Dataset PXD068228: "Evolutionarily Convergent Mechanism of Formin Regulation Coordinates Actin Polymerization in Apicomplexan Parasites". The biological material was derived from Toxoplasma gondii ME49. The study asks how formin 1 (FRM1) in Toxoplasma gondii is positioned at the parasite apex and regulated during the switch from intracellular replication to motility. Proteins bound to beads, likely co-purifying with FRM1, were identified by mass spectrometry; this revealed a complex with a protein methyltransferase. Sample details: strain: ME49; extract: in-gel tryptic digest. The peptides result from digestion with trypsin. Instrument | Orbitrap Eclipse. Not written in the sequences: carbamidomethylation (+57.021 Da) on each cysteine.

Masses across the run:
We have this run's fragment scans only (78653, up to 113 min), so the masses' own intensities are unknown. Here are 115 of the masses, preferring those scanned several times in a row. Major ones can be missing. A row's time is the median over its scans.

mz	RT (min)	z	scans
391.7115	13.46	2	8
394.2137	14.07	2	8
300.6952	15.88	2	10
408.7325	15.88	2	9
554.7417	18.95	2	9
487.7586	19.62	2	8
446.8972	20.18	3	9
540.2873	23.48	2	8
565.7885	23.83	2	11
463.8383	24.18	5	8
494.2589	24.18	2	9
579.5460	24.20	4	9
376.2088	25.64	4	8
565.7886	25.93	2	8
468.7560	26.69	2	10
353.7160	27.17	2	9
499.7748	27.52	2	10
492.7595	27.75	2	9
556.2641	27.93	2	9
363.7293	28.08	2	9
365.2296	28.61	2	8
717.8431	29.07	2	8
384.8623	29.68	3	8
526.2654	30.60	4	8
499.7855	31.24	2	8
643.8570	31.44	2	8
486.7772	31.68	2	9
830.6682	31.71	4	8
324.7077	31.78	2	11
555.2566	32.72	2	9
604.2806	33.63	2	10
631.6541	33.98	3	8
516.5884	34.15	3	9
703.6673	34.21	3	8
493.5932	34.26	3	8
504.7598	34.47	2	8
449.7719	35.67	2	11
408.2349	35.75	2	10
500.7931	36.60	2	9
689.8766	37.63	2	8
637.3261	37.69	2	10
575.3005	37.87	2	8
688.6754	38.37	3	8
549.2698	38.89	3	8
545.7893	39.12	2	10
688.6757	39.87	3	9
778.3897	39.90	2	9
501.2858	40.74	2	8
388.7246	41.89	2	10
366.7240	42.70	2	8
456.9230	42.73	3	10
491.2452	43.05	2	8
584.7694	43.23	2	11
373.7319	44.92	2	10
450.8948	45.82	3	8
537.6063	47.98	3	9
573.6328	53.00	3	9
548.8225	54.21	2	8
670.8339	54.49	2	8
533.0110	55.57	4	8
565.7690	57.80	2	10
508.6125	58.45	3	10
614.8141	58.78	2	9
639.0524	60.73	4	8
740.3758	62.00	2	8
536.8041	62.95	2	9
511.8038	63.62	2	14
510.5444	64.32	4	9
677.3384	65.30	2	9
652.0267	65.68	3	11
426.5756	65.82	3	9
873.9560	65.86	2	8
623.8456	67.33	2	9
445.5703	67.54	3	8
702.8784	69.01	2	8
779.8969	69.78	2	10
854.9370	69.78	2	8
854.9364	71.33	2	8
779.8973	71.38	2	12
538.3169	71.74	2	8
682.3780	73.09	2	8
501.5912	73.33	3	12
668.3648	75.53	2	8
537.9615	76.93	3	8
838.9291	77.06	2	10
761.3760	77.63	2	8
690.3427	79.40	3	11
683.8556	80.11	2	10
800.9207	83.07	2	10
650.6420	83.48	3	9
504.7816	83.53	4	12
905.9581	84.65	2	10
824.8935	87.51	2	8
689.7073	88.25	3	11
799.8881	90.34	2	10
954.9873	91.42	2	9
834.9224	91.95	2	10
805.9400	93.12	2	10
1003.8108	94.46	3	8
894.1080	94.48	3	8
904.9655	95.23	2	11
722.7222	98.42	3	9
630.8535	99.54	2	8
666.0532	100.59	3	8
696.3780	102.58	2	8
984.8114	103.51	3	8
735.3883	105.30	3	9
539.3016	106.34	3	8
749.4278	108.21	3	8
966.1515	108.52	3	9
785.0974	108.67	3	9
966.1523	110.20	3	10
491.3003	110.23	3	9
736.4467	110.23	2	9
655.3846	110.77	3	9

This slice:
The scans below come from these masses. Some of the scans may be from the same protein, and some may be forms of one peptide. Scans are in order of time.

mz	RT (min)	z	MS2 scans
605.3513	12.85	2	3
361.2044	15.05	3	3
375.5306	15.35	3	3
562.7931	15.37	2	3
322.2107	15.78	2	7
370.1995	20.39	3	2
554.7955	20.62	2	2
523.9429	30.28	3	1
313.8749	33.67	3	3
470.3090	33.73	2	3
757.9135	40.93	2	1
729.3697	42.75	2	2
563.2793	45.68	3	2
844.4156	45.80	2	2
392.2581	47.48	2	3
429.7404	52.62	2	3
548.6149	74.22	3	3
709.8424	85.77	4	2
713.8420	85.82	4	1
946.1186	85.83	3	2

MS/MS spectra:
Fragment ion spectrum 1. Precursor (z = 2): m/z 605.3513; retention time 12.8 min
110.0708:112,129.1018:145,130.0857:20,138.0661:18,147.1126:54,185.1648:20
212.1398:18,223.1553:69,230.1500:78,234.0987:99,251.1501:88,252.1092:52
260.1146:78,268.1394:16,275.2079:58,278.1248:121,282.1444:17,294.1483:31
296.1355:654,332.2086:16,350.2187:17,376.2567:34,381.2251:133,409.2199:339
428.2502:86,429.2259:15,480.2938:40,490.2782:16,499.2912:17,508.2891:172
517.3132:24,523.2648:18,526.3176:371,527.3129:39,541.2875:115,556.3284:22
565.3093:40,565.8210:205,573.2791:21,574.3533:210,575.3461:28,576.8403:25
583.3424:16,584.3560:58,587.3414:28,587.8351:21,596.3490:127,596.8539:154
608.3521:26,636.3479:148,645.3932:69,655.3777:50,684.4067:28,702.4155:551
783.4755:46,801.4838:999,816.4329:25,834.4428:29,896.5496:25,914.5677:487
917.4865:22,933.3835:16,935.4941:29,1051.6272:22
Putative IDs:
- GTHIVGAPTTKK, 0.99
Protein: Small ribosomal subunit protein uS5 (RPS2, A0A125YUG3)
Fragment matches: 110.0708 (H immonium) | 129.1018 (y1-18) | 130.0857 (y1-17) | 147.1126 (y1) | 212.1398 (int TK-18) | 223.1553 (int HI-28) | 230.1500 (int TK) | 251.1501 (int HI) | 268.1394 (a3) | 275.2079 (y2) | 278.1248 (b3-18) | 296.1355 (b3) | 350.2187 (int HIV) | 376.2567 (y3) | 381.2251 (a4) | 409.2199 (b4) | 428.2502 (int PTTK) | 480.2938 (a5) | 490.2782 (b5-18) | 508.2891 (b5) | 517.3132 (y10-18^2+) | 526.3176 (y10^2+) | 565.3093 (b6) | 574.3533 (y5) | 576.8403 (y11^2+) | 596.3490 (prec-18^2+) | 596.8539 (prec-18^2+ iso1) | 608.3521 (a7) | 636.3479 (b7) | 645.3932 (y6) | 684.4067 (y7-18) | 702.4155 (y7) | 783.4755 (y8-18) | 801.4838 (y8) | 816.4329 (b9-18) | 834.4428 (b9) | 896.5496 (y9-18) | 914.5677 (y9) | 917.4865 (b10-18) | 935.4941 (b10) | 1051.6272 (y10)

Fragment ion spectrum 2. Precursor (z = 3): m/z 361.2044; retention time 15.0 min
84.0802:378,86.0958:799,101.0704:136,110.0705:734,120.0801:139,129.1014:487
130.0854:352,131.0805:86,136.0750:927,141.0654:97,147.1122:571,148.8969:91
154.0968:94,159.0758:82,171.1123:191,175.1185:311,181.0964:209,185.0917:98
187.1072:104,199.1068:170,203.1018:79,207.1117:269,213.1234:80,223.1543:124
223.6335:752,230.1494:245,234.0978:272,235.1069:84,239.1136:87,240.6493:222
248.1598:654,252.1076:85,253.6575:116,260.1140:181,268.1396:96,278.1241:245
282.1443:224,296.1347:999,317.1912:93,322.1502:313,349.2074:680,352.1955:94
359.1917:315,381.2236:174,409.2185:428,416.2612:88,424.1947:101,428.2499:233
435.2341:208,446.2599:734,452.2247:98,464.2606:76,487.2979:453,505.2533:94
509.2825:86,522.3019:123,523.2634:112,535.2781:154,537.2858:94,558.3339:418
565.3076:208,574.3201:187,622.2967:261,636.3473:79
Against scan 1, the neutral mass is about 128.10 Da lighter. Recurring here: scan 1's b3, b4, b6, b7 and y1. Shifted by that mass: that scan's y3 to 248.1598 (y2 here), y5 to 446.2599 (y4 here), y7 to 574.3201 (y6 here).
Putative IDs:
- GTHIVGAPTTK, 0.99
Protein: Small ribosomal subunit protein uS5 (RPS2, A0A125YUG3)
Fragment matches: 84.0802 (K-17 immonium) | 86.0958 (L/I immonium) | 110.0705 (H immonium) | 129.1014 (y1-18) | 130.0854 (y1-17) | 131.0805 (a2) | 141.0654 (b2-18) | 147.1122 (y1) | 159.0758 (b2) | 171.1123 (int PT-28) | 181.0964 (int PT-18) | 185.0917 (int TT-18) | 199.1068 (int PT) | 203.1018 (int TT) | 223.6335 (y4^2+) | 230.1494 (y2-18) | 239.1136 (int TH) | 248.1598 (y2) | 268.1396 (a3) | 278.1241 (b3-18) | 296.1347 (b3) | 349.2074 (y3) | 352.1955 (int THI) | 381.2236 (a4) | 409.2185 (b4) | 428.2499 (y4-18) | 446.2599 (y4) | 565.3076 (b6) | 574.3201 (y6) | 636.3473 (b7)

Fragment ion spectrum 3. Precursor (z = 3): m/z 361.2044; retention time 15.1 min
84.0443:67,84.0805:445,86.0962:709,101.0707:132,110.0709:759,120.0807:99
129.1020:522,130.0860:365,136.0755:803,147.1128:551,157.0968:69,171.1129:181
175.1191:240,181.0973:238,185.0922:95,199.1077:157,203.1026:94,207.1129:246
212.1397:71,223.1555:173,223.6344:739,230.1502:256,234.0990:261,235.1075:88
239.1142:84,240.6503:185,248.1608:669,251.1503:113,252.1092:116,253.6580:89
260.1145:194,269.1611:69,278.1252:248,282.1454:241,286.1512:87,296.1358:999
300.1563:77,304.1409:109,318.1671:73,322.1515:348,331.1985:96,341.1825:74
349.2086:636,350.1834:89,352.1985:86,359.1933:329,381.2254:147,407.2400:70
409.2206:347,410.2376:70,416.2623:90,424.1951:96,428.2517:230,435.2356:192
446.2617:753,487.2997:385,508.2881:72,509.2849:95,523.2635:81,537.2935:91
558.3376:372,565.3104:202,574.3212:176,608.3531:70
The same precursor as scan 2 and at about the same time. Shared peaks include scan 2's b4, b6, y1, y2, y3, y4, y4^2+ and y6.
Putative IDs:
- GTHIVGAPTTK, 0.99
Protein: Small ribosomal subunit protein uS5 (RPS2, A0A125YUG3)
Fragment matches: 84.0805 (K-17 immonium) | 86.0962 (L/I immonium) | 110.0709 (H immonium) | 129.1020 (y1-18) | 130.0860 (y1-17) | 147.1128 (y1) | 157.0968 (int VG) | 171.1129 (int PT-28) | 181.0973 (int PT-18) | 185.0922 (int TT-18) | 199.1077 (int PT) | 203.1026 (int TT) | 223.1555 (int HI-28) | 223.6344 (y4^2+) | 230.1502 (y2-18) | 239.1142 (int TH) | 248.1608 (y2) | 251.1503 (int HI) | 278.1252 (b3-18) | 282.1454 (int PTT-18) | 296.1358 (b3) | 300.1563 (int PTT) | 331.1985 (y3-18) | 349.2086 (y3) | 352.1985 (int THI) | 381.2254 (a4) | 407.2400 (int HIVG) | 409.2206 (b4) | 428.2517 (y4-18) | 446.2617 (y4) | 508.2881 (b5) | 565.3104 (b6) | 574.3212 (y6)

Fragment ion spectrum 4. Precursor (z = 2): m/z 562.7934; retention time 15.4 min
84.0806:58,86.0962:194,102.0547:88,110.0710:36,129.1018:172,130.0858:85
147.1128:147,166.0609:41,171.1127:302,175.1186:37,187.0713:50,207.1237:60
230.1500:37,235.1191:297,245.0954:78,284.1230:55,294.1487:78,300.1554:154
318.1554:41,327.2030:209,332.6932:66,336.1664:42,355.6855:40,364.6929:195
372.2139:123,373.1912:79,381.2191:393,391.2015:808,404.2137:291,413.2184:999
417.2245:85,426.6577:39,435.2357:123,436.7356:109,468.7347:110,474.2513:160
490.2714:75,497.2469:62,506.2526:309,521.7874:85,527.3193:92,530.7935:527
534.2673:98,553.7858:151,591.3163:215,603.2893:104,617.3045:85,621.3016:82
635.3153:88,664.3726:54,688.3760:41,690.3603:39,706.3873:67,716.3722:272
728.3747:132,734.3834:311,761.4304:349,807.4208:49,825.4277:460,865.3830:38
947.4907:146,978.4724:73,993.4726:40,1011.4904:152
Putative IDs:
- IGEPHTVPM[Oxidation]K, 0.99
Protein: Small ribosomal subunit protein uS5 (RPS2, A0A125YUG3)
Fragment matches: 84.0806 (K-17 immonium) | 86.0962 (L/I immonium) | 102.0547 (E immonium) | 110.0710 (H immonium) | 129.1018 (y1-18) | 130.0858 (y1-17) | 147.1128 (y1) | 171.1127 (b2) | 187.0713 (int GE) | 207.1237 (int PH-28) | 230.1500 (y2-64) | 235.1191 (int PH) | 245.0954 (int PM[Oxidation]) | 284.1230 (int GEP) | 294.1487 (y2) | 300.1554 (b3) | 318.1554 (int PHT-18) | 327.2030 (y3-64) | 332.6932 (y6-64^2+) | 336.1664 (int PHT) | 355.6855 (y6-18^2+) | 364.6929 (y6^2+) | 373.1912 (y3-18) | 381.2191 (y7-64^2+) | 391.2015 (y3) | 404.2137 (y7-18^2+) | 413.2184 (y7^2+) | 435.2357 (int PHTV) | 468.7347 (y8-18^2+) | 474.2513 (y9-64^2+) | 490.2714 (y4) | 497.2469 (y9-18^2+) | 506.2526 (y9^2+) | 527.3193 (y5-64) | 530.7935 (prec-64^2+) | 534.2673 (b5) | 553.7858 (prec-18^2+) | 591.3163 (y5) | 617.3045 (b6-18) | 635.3153 (b6) | 706.3873 (a7) | 716.3722 (b7-18) | 728.3747 (y6) | 734.3834 (b7) | 761.4304 (y7-64) | 807.4208 (y7-18) | 825.4277 (y7) | 947.4907 (y9-64) | 978.4724 (b9) | 1011.4904 (y9)

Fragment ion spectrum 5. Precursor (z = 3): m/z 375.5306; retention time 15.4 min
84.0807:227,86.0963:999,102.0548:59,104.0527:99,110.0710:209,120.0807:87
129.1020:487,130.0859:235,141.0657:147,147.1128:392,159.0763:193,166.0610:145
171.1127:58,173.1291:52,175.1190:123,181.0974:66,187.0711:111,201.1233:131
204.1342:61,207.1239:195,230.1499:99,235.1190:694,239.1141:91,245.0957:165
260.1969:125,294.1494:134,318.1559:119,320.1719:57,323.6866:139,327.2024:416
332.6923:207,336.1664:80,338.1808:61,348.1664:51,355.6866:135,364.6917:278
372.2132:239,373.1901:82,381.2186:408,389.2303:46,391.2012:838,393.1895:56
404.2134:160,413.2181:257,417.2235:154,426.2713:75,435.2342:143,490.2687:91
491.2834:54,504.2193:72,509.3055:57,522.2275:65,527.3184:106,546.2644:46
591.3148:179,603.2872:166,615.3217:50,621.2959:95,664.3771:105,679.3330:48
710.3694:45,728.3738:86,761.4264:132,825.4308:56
The same neutral mass as scan 4, in a different charge state and at about the same time. The peaks in common include that scan's y2, y3, y4, y5, y6, y6^2+, y7 and y7^2+.
Putative IDs:
- IGEPHTVPM[Oxidation]K, 0.99
Protein: Small ribosomal subunit protein uS5 (RPS2, A0A125YUG3)
Fragment matches: 84.0807 (K-17 immonium) | 86.0963 (L/I immonium) | 102.0548 (E immonium) | 104.0527 (M immonium) | 110.0710 (H immonium) | 129.1020 (y1-18) | 130.0859 (y1-17) | 147.1128 (y1) | 159.0763 (int GE-28) | 171.1127 (b2) | 173.1291 (int TV-28) | 187.0711 (int GE) | 201.1233 (int TV) | 207.1239 (int PH-28) | 230.1499 (y2-64) | 235.1190 (int PH) | 239.1141 (int HT) | 245.0957 (int PM[Oxidation]) | 294.1494 (y2) | 318.1559 (int PHT-18) | 320.1719 (int HTV-18) | 327.2024 (y3-64) | 332.6923 (y6-64^2+) | 336.1664 (int PHT) | 338.1808 (int HTV) | 355.6866 (y6-18^2+) | 364.6917 (y6^2+) | 373.1901 (y3-18) | 381.2186 (y7-64^2+) | 391.2012 (y3) | 404.2134 (y7-18^2+) | 413.2181 (y7^2+) | 426.2713 (y4-64) | 435.2342 (int PHTV) | 490.2687 (y4) | 527.3184 (y5-64) | 591.3148 (y5) | 664.3771 (y6-64) | 710.3694 (y6-18) | 728.3738 (y6) | 761.4264 (y7-64) | 825.4308 (y7)

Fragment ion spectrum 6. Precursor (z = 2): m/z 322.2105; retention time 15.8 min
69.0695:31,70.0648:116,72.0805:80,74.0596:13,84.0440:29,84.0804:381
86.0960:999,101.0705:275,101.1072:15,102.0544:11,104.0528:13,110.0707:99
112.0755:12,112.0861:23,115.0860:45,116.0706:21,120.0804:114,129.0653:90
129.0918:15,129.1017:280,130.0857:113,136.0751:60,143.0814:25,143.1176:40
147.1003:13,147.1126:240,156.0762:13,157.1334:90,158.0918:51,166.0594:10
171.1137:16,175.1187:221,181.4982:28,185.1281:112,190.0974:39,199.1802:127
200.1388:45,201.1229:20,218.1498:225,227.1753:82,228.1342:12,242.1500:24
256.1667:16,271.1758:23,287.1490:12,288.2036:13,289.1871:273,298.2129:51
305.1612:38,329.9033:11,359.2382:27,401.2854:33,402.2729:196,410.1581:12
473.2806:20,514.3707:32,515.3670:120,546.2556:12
Putative IDs:
- GAIIAAK, 0.75
Protein: Small ribosomal subunit protein uS5 (RPS2, A0A125YUG3), if the peptide is right
Fragment matches: 84.0804 (K-17 immonium) | 86.0960 (L/I immonium) | 101.0705 (a2) | 101.1072 (K immonium) | 115.0860 (int AA-28) | 129.0653 (b2) | 129.1017 (y1-18) | 130.0857 (y1-17) | 143.0814 (int AA) | 147.1126 (y1) | 157.1334 (int AI-28) | 185.1281 (int AI) | 199.1802 (int II-28) | 200.1388 (y2-18) | 201.1229 (y2-17) | 218.1498 (y2) | 227.1753 (int II) | 242.1500 (b3) | 256.1667 (int IAA) | 271.1758 (y3-18) | 289.1871 (y3) | 298.2129 (int AII) | 402.2729 (y4)

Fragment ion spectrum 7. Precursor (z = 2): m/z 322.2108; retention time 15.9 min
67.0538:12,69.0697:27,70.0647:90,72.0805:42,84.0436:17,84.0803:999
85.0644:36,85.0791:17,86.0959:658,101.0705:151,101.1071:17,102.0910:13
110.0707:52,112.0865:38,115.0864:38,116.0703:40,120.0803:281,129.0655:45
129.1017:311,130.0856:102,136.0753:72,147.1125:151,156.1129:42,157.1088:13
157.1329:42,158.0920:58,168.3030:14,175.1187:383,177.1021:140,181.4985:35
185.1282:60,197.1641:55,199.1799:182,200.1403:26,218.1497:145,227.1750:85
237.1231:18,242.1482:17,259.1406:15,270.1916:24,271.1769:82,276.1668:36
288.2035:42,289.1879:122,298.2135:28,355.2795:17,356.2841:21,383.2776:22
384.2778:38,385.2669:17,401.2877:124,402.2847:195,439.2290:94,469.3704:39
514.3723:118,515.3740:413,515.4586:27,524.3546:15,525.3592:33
Putative IDs:
- GAIIAAK, 0.45
Protein: Small ribosomal subunit protein uS5 (RPS2, A0A125YUG3), if the peptide is right
Fragment matches: 84.0803 (K-17 immonium) | 86.0959 (L/I immonium) | 101.0705 (a2) | 101.1071 (K immonium) | 129.0655 (b2) | 129.1017 (y1-18) | 130.0856 (y1-17) | 147.1125 (y1) | 200.1403 (y2-18) | 218.1497 (y2) | 242.1482 (b3) | 271.1769 (y3-18) | 289.1879 (y3) | 298.2135 (int AII)

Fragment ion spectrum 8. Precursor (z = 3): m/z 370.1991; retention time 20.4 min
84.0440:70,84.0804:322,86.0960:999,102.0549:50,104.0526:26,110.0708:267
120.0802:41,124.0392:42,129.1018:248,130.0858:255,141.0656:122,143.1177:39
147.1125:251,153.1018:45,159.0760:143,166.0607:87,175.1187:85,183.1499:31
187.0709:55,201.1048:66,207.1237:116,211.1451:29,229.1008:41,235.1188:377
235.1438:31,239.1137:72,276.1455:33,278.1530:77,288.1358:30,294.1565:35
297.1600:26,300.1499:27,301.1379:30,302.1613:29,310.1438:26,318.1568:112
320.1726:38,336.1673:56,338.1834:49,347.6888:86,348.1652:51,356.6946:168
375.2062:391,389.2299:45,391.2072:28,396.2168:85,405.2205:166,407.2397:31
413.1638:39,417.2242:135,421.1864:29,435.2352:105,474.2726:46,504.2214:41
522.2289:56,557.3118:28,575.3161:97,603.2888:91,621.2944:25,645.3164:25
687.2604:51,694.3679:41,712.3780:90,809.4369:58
Relative to scan 5, the neutral mass is about 15.99 Da lighter. Recurring here: that scan's y1. Shifted by that mass: scan 5's y2 to 278.1530, y3 to 375.2062, y4 to 474.2726, y5 to 575.3161, y6 to 712.3780.
Putative IDs:
- IGEPHTVPMK, 0.99
Protein: Small ribosomal subunit protein uS5 (RPS2, A0A125YUG3)
Fragment matches: 84.0440 (E-18 immonium) | 84.0804 (K-17 immonium) | 86.0960 (L/I immonium) | 102.0549 (E immonium) | 104.0526 (M immonium) | 110.0708 (H immonium) | 129.1018 (y1-18) | 130.0858 (y1-17) | 143.1177 (a2) | 147.1125 (y1) | 153.1018 (b2-18) | 159.0760 (int GE-28) | 187.0709 (int GE) | 201.1048 (int PM-28) | 207.1237 (int PH-28) | 229.1008 (int PM) | 235.1188 (int PH) | 239.1137 (int HT) | 278.1530 (y2) | 300.1499 (b3) | 318.1568 (b6^2+) | 320.1726 (int HTV-18) | 336.1673 (int PHT) | 338.1834 (int HTV) | 347.6888 (y6-18^2+) | 356.6946 (y6^2+) | 375.2062 (y3) | 396.2168 (y7-18^2+) | 405.2205 (y7^2+) | 435.2352 (int PHTV) | 474.2726 (y4) | 557.3118 (y5-18) | 575.3161 (y5) | 694.3679 (y6-18) | 712.3780 (y6) | 809.4369 (y7)

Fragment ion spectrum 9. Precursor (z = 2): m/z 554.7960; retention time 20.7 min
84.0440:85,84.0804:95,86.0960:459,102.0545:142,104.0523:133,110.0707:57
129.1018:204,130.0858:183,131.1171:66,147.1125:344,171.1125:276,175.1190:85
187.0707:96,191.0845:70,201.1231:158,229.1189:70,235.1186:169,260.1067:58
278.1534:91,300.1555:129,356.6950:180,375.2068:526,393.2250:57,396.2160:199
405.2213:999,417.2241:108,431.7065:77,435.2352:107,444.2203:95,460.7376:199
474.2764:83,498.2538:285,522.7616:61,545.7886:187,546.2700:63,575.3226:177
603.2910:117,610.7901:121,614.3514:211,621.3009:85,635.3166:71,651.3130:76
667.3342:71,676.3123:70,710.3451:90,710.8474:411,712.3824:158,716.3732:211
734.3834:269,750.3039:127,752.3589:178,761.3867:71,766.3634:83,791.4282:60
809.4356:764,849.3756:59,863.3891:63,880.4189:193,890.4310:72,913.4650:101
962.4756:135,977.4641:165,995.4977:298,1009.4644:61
Same neutral mass as scan 8, at another charge and at about the same time. Recurring here: scan 8's y2, y3, y4, y5, y6, y6^2+, y7 and y7^2+.
Putative IDs:
- IGEPHTVPMK, 0.99
Protein: Small ribosomal subunit protein uS5 (RPS2, A0A125YUG3)
Fragment matches: 84.0440 (E-18 immonium) | 84.0804 (K-17 immonium) | 86.0960 (L/I immonium) | 102.0545 (E immonium) | 104.0523 (M immonium) | 110.0707 (H immonium) | 129.1018 (y1-18) | 130.0858 (y1-17) | 147.1125 (y1) | 171.1125 (b2) | 187.0707 (int GE) | 201.1231 (int TV) | 235.1186 (int PH) | 278.1534 (y2) | 300.1555 (b3) | 356.6950 (y6^2+) | 375.2068 (y3) | 396.2160 (y7-18^2+) | 405.2213 (y7^2+) | 435.2352 (int PHTV) | 460.7376 (y8-18^2+) | 474.2764 (y4) | 498.2538 (y9^2+) | 545.7886 (prec-18^2+) | 575.3226 (y5) | 635.3166 (b6) | 712.3824 (y6) | 716.3732 (b7-18) | 734.3834 (b7) | 791.4282 (y7-18) | 809.4356 (y7) | 962.4756 (b9) | 995.4977 (y9)

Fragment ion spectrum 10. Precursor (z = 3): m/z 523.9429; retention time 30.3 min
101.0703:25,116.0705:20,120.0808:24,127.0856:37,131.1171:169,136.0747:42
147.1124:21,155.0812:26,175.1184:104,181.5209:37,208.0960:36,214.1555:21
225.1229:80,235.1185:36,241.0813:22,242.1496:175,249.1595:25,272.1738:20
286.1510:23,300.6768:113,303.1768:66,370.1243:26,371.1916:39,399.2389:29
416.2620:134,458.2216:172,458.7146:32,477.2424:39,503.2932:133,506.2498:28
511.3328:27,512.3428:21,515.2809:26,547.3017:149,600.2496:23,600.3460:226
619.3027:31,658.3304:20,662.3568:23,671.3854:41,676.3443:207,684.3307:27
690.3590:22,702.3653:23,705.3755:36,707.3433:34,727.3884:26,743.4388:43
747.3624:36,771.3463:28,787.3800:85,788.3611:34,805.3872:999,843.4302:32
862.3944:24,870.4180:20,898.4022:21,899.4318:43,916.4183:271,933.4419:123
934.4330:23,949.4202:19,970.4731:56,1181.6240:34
Putative IDs:
- GPPHPLQGDAPSAAVR, 0.99
Protein: ENTH domain-containing protein (TGME49_301410, A0A125YS91)
Fragment matches: 101.0703 (Q immonium) | 127.0856 (a2) | 155.0812 (b2) | 175.1184 (y1) | 242.1496 (int AAV) | 300.6768 (y6^2+) | 399.2389 (y4-17) | 416.2620 (y4) | 477.2424 (y10-18^2+) | 503.2932 (y5) | 600.3460 (y6) | 671.3854 (y7) | 727.3884 (b7) | 843.4302 (y9) | 899.4318 (b9) | 970.4731 (b10) | 1181.6240 (y12)

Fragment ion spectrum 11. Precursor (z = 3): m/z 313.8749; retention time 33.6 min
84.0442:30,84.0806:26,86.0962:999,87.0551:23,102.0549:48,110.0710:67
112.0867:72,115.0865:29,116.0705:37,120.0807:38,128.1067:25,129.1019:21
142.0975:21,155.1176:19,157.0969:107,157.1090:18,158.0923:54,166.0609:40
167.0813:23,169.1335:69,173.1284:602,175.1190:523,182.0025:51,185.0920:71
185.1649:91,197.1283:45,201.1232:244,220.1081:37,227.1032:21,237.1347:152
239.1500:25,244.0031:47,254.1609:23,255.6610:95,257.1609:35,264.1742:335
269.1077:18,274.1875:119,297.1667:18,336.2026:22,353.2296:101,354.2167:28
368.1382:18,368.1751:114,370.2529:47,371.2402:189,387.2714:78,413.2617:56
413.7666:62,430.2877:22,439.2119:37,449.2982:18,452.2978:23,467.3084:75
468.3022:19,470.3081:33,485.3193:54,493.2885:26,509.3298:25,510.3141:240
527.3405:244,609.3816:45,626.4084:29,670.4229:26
Putative IDs:
- LSLVPVRR, 0.98
Protein: Small ribosomal subunit protein uS5 (RPS2, A0A125YUG3)
Fragment matches: 86.0962 (L/I immonium) | 112.0867 (R-17 immonium) | 157.1090 (y1-18) | 158.0923 (y1-17) | 169.1335 (int VP-28) | 173.1284 (a2) | 175.1190 (y1) | 197.1283 (int VP) | 201.1232 (b2) | 255.6610 (y4-17^2+) | 264.1742 (y4^2+) | 353.2296 (int PVR) | 370.2529 (y6^2+) | 413.2617 (y3-17) | 413.7666 (y7^2+) | 430.2877 (y3) | 452.2978 (int VPVR) | 470.3081 (prec^2+) | 509.3298 (y4-18) | 510.3141 (y4-17) | 527.3405 (y4) | 609.3816 (y5-17) | 626.4084 (y5)

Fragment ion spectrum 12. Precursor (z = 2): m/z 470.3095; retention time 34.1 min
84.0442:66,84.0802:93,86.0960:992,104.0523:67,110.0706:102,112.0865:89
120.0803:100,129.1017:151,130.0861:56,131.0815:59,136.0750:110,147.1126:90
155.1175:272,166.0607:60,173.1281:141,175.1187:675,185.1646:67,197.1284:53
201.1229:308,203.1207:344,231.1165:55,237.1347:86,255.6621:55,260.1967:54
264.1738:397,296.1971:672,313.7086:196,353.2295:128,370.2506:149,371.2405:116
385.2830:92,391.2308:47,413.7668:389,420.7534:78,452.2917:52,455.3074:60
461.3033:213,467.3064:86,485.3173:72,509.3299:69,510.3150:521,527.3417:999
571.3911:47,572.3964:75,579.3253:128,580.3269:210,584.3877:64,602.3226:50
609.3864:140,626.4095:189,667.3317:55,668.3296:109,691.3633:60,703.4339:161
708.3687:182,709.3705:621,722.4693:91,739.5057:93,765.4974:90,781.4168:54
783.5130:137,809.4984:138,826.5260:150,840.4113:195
The same neutral mass as scan 11, in a different charge state. The peaks in common include that scan's b2, y1, y4, y4^2+, y5, y6^2+ and y7^2+.
Putative IDs:
- LSLVPVRR, 0.99
Protein: Small ribosomal subunit protein uS5 (RPS2, A0A125YUG3)
Fragment matches: 86.0960 (L/I immonium) | 112.0865 (R-17 immonium) | 173.1281 (a2) | 175.1187 (y1) | 197.1284 (int VP) | 201.1229 (b2) | 255.6621 (y4-17^2+) | 264.1738 (y4^2+) | 296.1971 (b3-18) | 313.7086 (y5^2+) | 353.2295 (int PVR) | 370.2506 (y6^2+) | 413.7668 (y7^2+) | 461.3033 (prec-18^2+) | 509.3299 (y4-18) | 510.3150 (y4-17) | 527.3417 (y4) | 626.4095 (y5) | 722.4693 (y6-17) | 765.4974 (b7) | 809.4984 (y7-17) | 826.5260 (y7)

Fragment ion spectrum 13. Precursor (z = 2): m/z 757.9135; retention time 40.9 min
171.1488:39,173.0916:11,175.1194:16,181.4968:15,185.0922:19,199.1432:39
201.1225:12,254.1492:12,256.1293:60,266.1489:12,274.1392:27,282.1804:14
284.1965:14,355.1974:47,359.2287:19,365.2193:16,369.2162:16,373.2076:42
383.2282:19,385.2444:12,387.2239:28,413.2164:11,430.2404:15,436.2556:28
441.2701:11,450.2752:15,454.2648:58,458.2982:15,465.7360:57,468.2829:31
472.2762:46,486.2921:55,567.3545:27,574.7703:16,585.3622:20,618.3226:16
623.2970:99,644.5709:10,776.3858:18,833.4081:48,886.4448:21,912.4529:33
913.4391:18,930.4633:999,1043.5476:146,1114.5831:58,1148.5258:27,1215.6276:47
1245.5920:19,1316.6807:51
Putative IDs:
- VVTTALPGGTTSPASR, 0.99
Protein: ENTH domain-containing protein (TGME49_301410, A0A125YS91)
Fragment matches: 171.1488 (a2) | 173.0916 (int TA) | 175.1194 (y1) | 185.0922 (int SP) | 199.1432 (b2) | 201.1225 (int VT) | 256.1293 (int SPA) | 274.1392 (int TTA) | 282.1804 (b3-18) | 373.2076 (int VTTA) | 383.2282 (b4-18) | 387.2239 (int TTAL) | 413.2164 (y4-17) | 430.2404 (y4) | 454.2648 (b5-18) | 465.7360 (y10^2+) | 472.2762 (b5) | 567.3545 (b6-18) | 585.3622 (b6) | 618.3226 (y6) | 776.3858 (y8) | 833.4081 (y9) | 912.4529 (y10-18) | 913.4391 (y10-17) | 930.4633 (y10) | 1043.5476 (y11) | 1114.5831 (y12) | 1215.6276 (y13) | 1316.6807 (y14)

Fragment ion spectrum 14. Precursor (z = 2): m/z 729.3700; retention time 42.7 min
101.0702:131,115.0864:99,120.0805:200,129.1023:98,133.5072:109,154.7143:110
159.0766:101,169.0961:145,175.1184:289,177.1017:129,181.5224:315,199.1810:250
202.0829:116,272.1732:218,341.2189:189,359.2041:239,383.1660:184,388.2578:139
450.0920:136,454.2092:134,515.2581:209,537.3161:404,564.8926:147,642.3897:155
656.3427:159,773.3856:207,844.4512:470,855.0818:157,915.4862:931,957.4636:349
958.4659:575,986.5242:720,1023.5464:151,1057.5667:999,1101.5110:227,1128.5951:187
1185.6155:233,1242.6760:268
Putative IDs:
- GASGGAAAADSGLLSPR, 0.99
Protein: ENTH domain-containing protein (TGME49_301410, A0A125YS91)
Fragment matches: 101.0702 (a2) | 159.0766 (int AS) | 175.1184 (y1) | 202.0829 (int SGG) | 272.1732 (y2) | 359.2041 (y3) | 383.1660 (b6-18) | 454.2092 (b7-18) | 642.3897 (y6) | 656.3427 (y15-18^2+) | 844.4512 (y8) | 915.4862 (y9) | 986.5242 (y10) | 1057.5667 (y11) | 1128.5951 (y12) | 1185.6155 (y13)

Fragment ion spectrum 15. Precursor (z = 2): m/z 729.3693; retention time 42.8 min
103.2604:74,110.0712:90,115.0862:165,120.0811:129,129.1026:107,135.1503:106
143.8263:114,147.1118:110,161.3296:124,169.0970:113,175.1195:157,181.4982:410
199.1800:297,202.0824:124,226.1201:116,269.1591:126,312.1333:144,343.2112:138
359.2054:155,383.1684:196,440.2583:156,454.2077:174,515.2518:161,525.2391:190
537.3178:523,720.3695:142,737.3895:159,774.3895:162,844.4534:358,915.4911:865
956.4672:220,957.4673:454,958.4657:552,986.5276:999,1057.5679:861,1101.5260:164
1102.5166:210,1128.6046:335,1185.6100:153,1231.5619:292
Same precursor as scan 14 and at about the same time. Recurring here: scan 14's y1, y3, y8, y9, y10, y11 and y12.
Putative IDs:
- GASGGAAAADSGLLSPR, 0.99
Protein: ENTH domain-containing protein (TGME49_301410, A0A125YS91)
Fragment matches: 175.1195 (y1) | 202.0824 (int SGG) | 312.1333 (b5-18) | 359.2054 (y3) | 383.1684 (b6-18) | 454.2077 (b7-18) | 525.2391 (b8-18) | 720.3695 (prec-18^2+) | 844.4534 (y8) | 915.4911 (y9) | 986.5276 (y10) | 1057.5679 (y11) | 1128.6046 (y12)

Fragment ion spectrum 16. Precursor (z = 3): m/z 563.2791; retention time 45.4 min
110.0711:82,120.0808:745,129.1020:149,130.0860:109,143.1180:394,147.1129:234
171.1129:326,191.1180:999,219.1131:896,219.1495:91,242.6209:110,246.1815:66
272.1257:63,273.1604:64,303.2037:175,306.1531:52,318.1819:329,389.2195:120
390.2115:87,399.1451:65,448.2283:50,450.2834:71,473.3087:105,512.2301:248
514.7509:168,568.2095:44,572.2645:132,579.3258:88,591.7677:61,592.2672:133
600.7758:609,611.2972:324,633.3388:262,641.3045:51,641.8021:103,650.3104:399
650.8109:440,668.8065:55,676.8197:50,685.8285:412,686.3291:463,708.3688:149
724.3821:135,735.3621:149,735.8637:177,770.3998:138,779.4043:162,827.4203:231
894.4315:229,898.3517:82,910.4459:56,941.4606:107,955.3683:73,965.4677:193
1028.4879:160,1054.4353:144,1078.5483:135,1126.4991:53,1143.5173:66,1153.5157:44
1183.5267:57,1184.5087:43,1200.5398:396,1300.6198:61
Putative IDs:
- AFVAVGDSNGHCGLGVK, 0.99
Protein: Small ribosomal subunit protein uS5 (RPS2, A0A125YUG3)
Fragment matches: 110.0711 (H immonium) | 120.0808 (F immonium) | 129.1020 (y1-18) | 130.0860 (y1-17) | 143.1180 (int VA-28) | 147.1129 (y1) | 171.1129 (int VA) | 191.1180 (a2) | 219.1131 (b2) | 246.1815 (y2) | 272.1257 (int VGD) | 303.2037 (y3) | 318.1819 (b3) | 389.2195 (b4) | 473.3087 (y5) | 514.7509 (y10^2+) | 572.2645 (y11^2+) | 591.7677 (y12-18^2+) | 592.2672 (y12-17^2+) | 600.7758 (y12^2+) | 633.3388 (y6) | 641.3045 (y13-18^2+) | 641.8021 (y13-17^2+) | 650.3104 (y13^2+) | 650.8109 (y13^2+ iso1) | 676.8197 (y14-18^2+) | 685.8285 (y14^2+) | 686.3291 (y14^2+ iso1) | 735.3621 (y15^2+) | 735.8637 (y15^2+ iso1) | 770.3998 (y7) | 827.4203 (y8) | 941.4606 (y9) | 1028.4879 (y10) | 1126.4991 (y11-17) | 1143.5173 (y11) | 1183.5267 (y12-17) | 1200.5398 (y12)
Probably co-isolated: HM[Oxidation]NIVLADAEEFRK (3+), giving 399.1451 (b3) | 450.2834 (y3) | 512.2301 (b4) | 579.3258 (y4) | 611.2972 (b5) | 708.3688 (y5) | 724.3821 (b6) | 779.4043 (y6) | 894.4315 (y7) | 910.4459 (b8) | 965.4677 (y8) | 1078.5483 (y9)

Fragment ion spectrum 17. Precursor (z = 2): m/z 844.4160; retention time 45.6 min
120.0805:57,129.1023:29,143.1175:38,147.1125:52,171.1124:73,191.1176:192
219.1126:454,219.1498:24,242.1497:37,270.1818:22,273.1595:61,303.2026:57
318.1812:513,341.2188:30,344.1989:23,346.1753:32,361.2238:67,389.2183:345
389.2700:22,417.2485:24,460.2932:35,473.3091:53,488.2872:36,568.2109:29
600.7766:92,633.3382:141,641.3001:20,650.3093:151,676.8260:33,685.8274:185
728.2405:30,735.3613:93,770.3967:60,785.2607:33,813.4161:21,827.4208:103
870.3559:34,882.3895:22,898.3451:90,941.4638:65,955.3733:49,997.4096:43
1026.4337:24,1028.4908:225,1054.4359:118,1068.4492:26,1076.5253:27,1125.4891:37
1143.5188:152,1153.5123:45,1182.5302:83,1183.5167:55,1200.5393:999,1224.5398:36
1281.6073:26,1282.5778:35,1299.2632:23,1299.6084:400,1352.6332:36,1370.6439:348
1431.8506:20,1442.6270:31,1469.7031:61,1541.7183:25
The same neutral mass as scan 16, at another charge and at about the same time. The peaks in common include scan 16's y9, y10, y11, y12, y12^2+, y13^2+, y14^2+ and y15^2+.
Putative IDs:
- AFVAVGDSNGHCGLGVK, 0.99
Protein: Small ribosomal subunit protein uS5 (RPS2, A0A125YUG3)
Fragment matches: 120.0805 (F immonium) | 129.1023 (y1-18) | 143.1175 (int VA-28) | 147.1125 (y1) | 171.1124 (int VA) | 191.1176 (a2) | 219.1126 (b2) | 270.1818 (int VAV) | 303.2026 (y3) | 318.1812 (b3) | 361.2238 (a4) | 389.2183 (b4) | 417.2485 (int FVAV) | 460.2932 (a5) | 473.3091 (y5) | 488.2872 (b5) | 600.7766 (y12^2+) | 633.3382 (y6) | 641.3001 (y13-18^2+) | 650.3093 (y13^2+) | 676.8260 (y14-18^2+) | 685.8274 (y14^2+) | 735.3613 (y15^2+) | 770.3967 (y7) | 827.4208 (y8) | 941.4638 (y9) | 1028.4908 (y10) | 1143.5188 (y11) | 1182.5302 (y12-18) | 1183.5167 (y12-17) | 1200.5393 (y12) | 1281.6073 (y13-18) | 1282.5778 (y13-17) | 1299.6084 (y13) | 1352.6332 (y14-18) | 1370.6439 (y14) | 1469.7031 (y15) | 1541.7183 (b16)

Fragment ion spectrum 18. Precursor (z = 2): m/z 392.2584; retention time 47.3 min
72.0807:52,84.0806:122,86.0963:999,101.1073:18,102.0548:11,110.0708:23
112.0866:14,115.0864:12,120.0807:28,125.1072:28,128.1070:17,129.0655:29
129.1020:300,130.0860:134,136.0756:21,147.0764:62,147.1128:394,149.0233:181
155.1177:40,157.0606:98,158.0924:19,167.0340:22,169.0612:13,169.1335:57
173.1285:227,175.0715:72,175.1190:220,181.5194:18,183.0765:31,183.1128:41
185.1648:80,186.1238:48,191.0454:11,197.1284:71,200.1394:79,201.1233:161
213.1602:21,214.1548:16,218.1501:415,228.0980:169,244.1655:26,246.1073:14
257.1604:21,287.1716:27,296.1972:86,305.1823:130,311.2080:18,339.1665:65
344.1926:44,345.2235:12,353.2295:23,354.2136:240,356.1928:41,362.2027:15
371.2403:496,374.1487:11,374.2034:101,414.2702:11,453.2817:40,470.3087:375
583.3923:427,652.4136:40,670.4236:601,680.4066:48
Relative to scan 11, the neutral mass is about 156.10 Da lighter. Shared peaks include that scan's b2 and y1. Shifted by that mass: that scan's y4 to 371.2403 (y3 here), y5 to 470.3087 (y4 here).
Putative IDs:
- LSLVPVR, 0.99
Protein: Small ribosomal subunit protein uS5 (RPS2, A0A125YUG3)
Fragment matches: 72.0807 (V immonium) | 86.0963 (L/I immonium) | 112.0866 (R-17 immonium) | 158.0924 (y1-17) | 169.1335 (int VP-28) | 173.1285 (a2) | 175.1190 (y1) | 183.1128 (b2-18) | 185.1648 (int LV-28) | 197.1284 (int VP) | 201.1233 (b2) | 213.1602 (int LV) | 257.1604 (y2-17) | 296.1972 (b3-18) | 353.2295 (y3-18) | 354.2136 (y3-17) | 371.2403 (y3) | 453.2817 (y4-17) | 470.3087 (y4) | 583.3923 (y5) | 652.4136 (y6-18) | 670.4236 (y6)

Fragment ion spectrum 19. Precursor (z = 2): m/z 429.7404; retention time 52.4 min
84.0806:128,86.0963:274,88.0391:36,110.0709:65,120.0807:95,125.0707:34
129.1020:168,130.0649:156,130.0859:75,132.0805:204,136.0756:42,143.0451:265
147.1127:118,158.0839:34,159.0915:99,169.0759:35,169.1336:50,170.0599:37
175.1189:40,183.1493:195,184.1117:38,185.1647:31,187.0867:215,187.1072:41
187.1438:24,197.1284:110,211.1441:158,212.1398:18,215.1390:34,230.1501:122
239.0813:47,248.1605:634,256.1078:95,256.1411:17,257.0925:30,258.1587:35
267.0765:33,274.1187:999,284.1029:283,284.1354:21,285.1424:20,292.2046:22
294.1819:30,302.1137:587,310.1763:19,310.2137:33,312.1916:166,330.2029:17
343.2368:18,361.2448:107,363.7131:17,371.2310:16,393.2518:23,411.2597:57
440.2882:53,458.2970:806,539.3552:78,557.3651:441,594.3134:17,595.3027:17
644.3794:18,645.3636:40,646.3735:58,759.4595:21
Putative IDs:
- DWVPITK, 0.99
Protein: Small ribosomal subunit protein uS5 (RPS2, A0A125YUG3)
Fragment matches: 84.0806 (K-17 immonium) | 86.0963 (L/I immonium) | 88.0391 (a1) | 129.1020 (y1-18) | 130.0859 (y1-17) | 147.1127 (y1) | 159.0915 (W immonium) | 169.1336 (int VP-28) | 183.1493 (int PI-28) | 187.1438 (int IT-28) | 197.1284 (int VP) | 211.1441 (int PI) | 215.1390 (int IT) | 230.1501 (y2-18) | 248.1605 (y2) | 274.1187 (a2) | 284.1029 (b2-18) | 294.1819 (int PIT-18) | 302.1137 (b2) | 310.2137 (int VPI) | 312.1916 (int PIT) | 343.2368 (y3-18) | 361.2448 (y3) | 363.7131 (y6-17^2+) | 411.2597 (int VPIT) | 440.2882 (y4-18) | 458.2970 (y4) | 539.3552 (y5-18) | 557.3651 (y5)

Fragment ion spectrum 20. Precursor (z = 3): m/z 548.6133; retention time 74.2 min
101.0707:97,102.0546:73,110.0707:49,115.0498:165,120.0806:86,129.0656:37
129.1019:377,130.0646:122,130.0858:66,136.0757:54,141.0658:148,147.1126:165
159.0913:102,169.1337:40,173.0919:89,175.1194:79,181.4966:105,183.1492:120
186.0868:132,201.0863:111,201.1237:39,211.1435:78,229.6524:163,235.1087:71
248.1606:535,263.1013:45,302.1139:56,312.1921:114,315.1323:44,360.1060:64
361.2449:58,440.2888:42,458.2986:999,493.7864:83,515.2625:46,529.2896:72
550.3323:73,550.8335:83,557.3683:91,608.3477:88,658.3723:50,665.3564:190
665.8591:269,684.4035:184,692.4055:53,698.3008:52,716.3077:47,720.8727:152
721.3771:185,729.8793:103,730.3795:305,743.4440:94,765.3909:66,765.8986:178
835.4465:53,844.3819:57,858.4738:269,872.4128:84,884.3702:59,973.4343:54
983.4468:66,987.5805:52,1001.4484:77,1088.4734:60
Relative to scan 19, the neutral mass is about 785.35 Da heavier. Shared peaks include that scan's y1, y2, y3, y4 and y5.
Putative IDs:
- GGAEDDLKDWVPITK, 0.99
Protein: Small ribosomal subunit protein uS5 (RPS2, A0A125YUG3)
Fragment matches: 101.0707 (int GA-28) | 102.0546 (E immonium) | 115.0498 (b2) | 129.0656 (int GA) | 129.1019 (y1-18) | 130.0858 (y1-17) | 147.1126 (y1) | 159.0913 (W immonium) | 173.0919 (int AE-28) | 183.1492 (int PI-28) | 186.0868 (b3) | 201.0863 (int AE) | 211.1435 (int PI) | 229.6524 (y4^2+) | 248.1606 (y2) | 302.1139 (int DW) | 312.1921 (int PIT) | 315.1323 (b4) | 360.1060 (int EDD) | 361.2449 (y3) | 440.2888 (y4-18) | 458.2986 (y4) | 493.7864 (y8^2+) | 550.3323 (y9^2+) | 550.8335 (y9^2+ iso1) | 557.3683 (y5) | 665.3564 (y11^2+) | 665.8591 (y11^2+ iso1) | 720.8727 (y12-18^2+) | 721.3771 (y12-18^2+ iso1) | 729.8793 (y12^2+) | 743.4440 (y6) | 765.3909 (y13^2+) | 858.4738 (y7) | 884.3702 (b9-17)

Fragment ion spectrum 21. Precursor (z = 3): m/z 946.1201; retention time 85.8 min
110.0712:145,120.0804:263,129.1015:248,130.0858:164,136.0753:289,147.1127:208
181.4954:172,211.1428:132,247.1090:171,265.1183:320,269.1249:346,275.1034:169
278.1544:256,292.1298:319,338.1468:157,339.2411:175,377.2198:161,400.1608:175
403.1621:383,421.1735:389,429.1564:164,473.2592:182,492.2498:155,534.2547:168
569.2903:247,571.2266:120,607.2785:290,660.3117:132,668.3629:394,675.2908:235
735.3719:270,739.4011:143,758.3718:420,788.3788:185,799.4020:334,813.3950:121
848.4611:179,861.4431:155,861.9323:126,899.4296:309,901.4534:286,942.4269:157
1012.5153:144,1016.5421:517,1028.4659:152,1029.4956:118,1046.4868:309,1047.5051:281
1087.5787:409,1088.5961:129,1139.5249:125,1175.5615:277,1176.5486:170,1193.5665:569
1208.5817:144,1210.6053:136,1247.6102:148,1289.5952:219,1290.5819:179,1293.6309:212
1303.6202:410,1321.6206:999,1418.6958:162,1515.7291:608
Putative IDs:
- EYQIIDHFFQPGNCAAPLKDDVMK, 0.99
Protein: Small ribosomal subunit protein uS5 (RPS2, A0A125YUG3)
Fragment matches: 110.0712 (H immonium) | 120.0804 (F immonium) | 129.1015 (y1-18) | 130.0858 (y1-17) | 136.0753 (Y immonium) | 147.1127 (y1) | 211.1428 (int PL) | 265.1183 (a2) | 269.1249 (int PGN) | 275.1034 (b2-18) | 278.1544 (y2) | 292.1298 (int YQ) | 339.2411 (int PLK) | 377.2198 (y3) | 400.1608 (int DHF) | 403.1621 (b3-18) | 421.1735 (b3) | 429.1564 (int PGNC) | 473.2592 (y8^2+) | 492.2498 (y4) | 534.2547 (b4) | 569.2903 (int PLKDD) | 571.2266 (int PGNCAA) | 607.2785 (y5) | 668.3629 (int PLKDDV) | 735.3719 (y6) | 758.3718 (y14^2+) | 813.3950 (y15-18^2+) | 848.4611 (y7) | 899.4296 (b7) | 1016.5421 (y9) | 1029.4956 (y18-17^2+) | 1046.4868 (b8) | 1087.5787 (y10) | 1175.5615 (b9-18) | 1176.5486 (b9-17) | 1193.5665 (b9) | 1208.5817 (y21^2+) | 1247.6102 (y11) | 1293.6309 (a10) | 1303.6202 (b10-18) | 1321.6206 (b10) | 1418.6958 (b11) | 1515.7291 (y14)

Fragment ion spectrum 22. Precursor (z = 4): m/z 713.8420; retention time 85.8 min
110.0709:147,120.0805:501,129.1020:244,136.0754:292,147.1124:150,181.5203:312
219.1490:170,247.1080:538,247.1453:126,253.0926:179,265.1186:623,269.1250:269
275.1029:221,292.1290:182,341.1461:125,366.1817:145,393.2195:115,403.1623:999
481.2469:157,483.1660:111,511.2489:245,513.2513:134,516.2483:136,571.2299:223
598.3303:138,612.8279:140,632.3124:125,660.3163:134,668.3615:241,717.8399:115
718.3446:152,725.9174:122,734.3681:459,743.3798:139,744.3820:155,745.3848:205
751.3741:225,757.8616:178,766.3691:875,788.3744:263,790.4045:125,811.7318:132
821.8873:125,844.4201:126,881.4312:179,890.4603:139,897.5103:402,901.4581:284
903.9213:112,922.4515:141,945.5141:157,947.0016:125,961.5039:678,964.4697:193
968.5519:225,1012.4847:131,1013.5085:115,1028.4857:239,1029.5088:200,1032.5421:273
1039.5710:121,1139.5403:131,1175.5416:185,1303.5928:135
Relative to scan 21, the neutral mass is about 16.00 Da heavier. Recurring here: scan 21's y1. Moved by the same mass, divided by the ion's charge: that scan's y3 to 393.2195, y6 to 751.3741, y8^2+ to 481.2469, y9 to 1032.5421, y14^2+ to 766.3691.
Putative IDs:
- EYQIIDHFFQPGNCAAPLKDDVM[Oxidation]K, 0.90
Protein: Small ribosomal subunit protein uS5 (RPS2, A0A125YUG3)
Fragment matches: 110.0709 (H immonium) | 120.0805 (F immonium) | 129.1020 (y1-18) | 136.0754 (Y immonium) | 147.1124 (y1) | 253.0926 (int DH) | 265.1186 (a2) | 269.1250 (int PGN) | 275.1029 (b2-18) | 292.1290 (int YQ) | 393.2195 (y3) | 403.1623 (b3-18) | 481.2469 (y8^2+) | 511.2489 (y14^3+) | 516.2483 (b4-18) | 571.2299 (int PGNCAA) | 632.3124 (y11^2+) | 668.3615 (int PLKDDV) | 717.8399 (y13^2+) | 718.3446 (y13^2+ iso1) | 734.3681 (y14-64^2+) | 751.3741 (y6) | 757.8616 (y14-17^2+) | 766.3691 (y14^2+) | 821.8873 (y15-17^2+) | 881.4312 (b7-18) | 897.5103 (y8-64) | 903.9213 (y16^2+) | 961.5039 (y8) | 1028.4857 (b8-18) | 1032.5421 (y9) | 1175.5416 (b9-18) | 1303.5928 (b10-18)

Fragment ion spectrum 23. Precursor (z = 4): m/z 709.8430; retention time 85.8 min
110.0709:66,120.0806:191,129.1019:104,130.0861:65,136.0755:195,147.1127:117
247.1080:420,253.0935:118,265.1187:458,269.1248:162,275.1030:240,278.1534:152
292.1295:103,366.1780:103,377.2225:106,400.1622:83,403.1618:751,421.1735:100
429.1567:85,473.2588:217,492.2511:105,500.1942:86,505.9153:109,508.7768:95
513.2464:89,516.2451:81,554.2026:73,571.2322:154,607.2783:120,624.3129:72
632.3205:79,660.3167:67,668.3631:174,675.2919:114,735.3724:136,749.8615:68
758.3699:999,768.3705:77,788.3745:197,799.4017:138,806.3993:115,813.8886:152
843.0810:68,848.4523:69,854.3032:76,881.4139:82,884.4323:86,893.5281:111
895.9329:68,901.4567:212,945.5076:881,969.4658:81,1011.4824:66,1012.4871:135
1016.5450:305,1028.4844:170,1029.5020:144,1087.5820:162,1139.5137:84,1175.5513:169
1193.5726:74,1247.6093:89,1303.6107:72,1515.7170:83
Same neutral mass as scan 21, at another charge and at about the same time. The peaks in common include scan 21's y5, y6, y7, y8^2+, y9, y10, y11 and y14^2+.
Putative IDs:
- EYQIIDHFFQPGNCAAPLKDDVMK, 0.99
Protein: Small ribosomal subunit protein uS5 (RPS2, A0A125YUG3)
Fragment matches: 110.0709 (H immonium) | 120.0806 (F immonium) | 129.1019 (y1-18) | 130.0861 (y1-17) | 136.0755 (Y immonium) | 147.1127 (y1) | 253.0935 (int DH) | 265.1187 (a2) | 269.1248 (int PGN) | 275.1030 (b2-18) | 278.1534 (y2) | 292.1295 (int YQ) | 366.1780 (int IDH) | 377.2225 (y3) | 400.1622 (int DHF) | 403.1618 (b3-18) | 421.1735 (b3) | 429.1567 (int PGNC) | 473.2588 (y8^2+) | 492.2511 (y4) | 500.1942 (int PGNCA) | 505.9153 (y14^3+) | 508.7768 (y9^2+) | 513.2464 (int IDHF) | 516.2451 (b4-18) | 571.2322 (int PGNCAA) | 607.2783 (y5) | 624.3129 (y11^2+) | 668.3631 (int PLKDDV) | 735.3724 (y6) | 749.8615 (y14-17^2+) | 758.3699 (y14^2+) | 768.3705 (y20^3+) | 813.8886 (y15-17^2+) | 848.4523 (y7) | 881.4139 (b7-18) | 895.9329 (y16^2+) | 945.5076 (y8) | 969.4658 (y17^2+) | 1016.5450 (y9) | 1028.4844 (b8-18) | 1087.5820 (y10) | 1175.5513 (b9-18) | 1193.5726 (b9) | 1247.6093 (y11) | 1303.6107 (b10-18)

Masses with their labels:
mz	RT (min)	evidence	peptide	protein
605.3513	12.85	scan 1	GTHIVGAPTTKK	RPS2
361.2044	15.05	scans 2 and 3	GTHIVGAPTTK	RPS2
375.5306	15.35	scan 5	IGEPHTVPM[Oxidation]K	RPS2
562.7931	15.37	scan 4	IGEPHTVPM[Oxidation]K	RPS2
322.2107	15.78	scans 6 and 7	GAIIAAK (uncertain)	RPS2, if the peptide is right
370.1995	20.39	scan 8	IGEPHTVPMK	RPS2
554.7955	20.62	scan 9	IGEPHTVPMK	RPS2
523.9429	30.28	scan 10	GPPHPLQGDAPSAAVR	ENTH domain-containing protein (A0A125YS91)
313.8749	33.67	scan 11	LSLVPVRR	RPS2
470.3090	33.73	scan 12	LSLVPVRR	RPS2
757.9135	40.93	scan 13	VVTTALPGGTTSPASR	ENTH domain-containing protein (A0A125YS91)
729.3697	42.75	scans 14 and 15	GASGGAAAADSGLLSPR	ENTH domain-containing protein (A0A125YS91)
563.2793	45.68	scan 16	AFVAVGDSNGHCGLGVK	RPS2
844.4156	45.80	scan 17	AFVAVGDSNGHCGLGVK	RPS2
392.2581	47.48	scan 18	LSLVPVR	RPS2
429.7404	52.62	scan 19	DWVPITK	RPS2
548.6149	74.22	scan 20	GGAEDDLKDWVPITK	RPS2
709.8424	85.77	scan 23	EYQIIDHFFQPGNCAAPLKDDVMK	RPS2
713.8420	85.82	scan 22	EYQIIDHFFQPGNCAAPLKDDVM[Oxidation]K	RPS2
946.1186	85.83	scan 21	EYQIIDHFFQPGNCAAPLKDDVMK	RPS2

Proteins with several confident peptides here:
- Scans 1, 2, 3, 4, 5, 8, 9, 11, 12, 16, 17, 18, 19, 20, 21, 22 and 23: 9 peptides of Small ribosomal subunit protein uS5 (RPS2, A0A125YUG3). These scans cover residues 28-42, 67-90, 108-124, 142-149, 156-165 and 183-194 of its 269 residues. Scans 6 and 7 may belong here too.
- Scans 10, 13, 14 and 15: 3 peptides of ENTH domain-containing protein (TGME49_301410, A0A125YS91). These scans cover residues 122-137, 258-273 and 363-379 of its 1033 residues.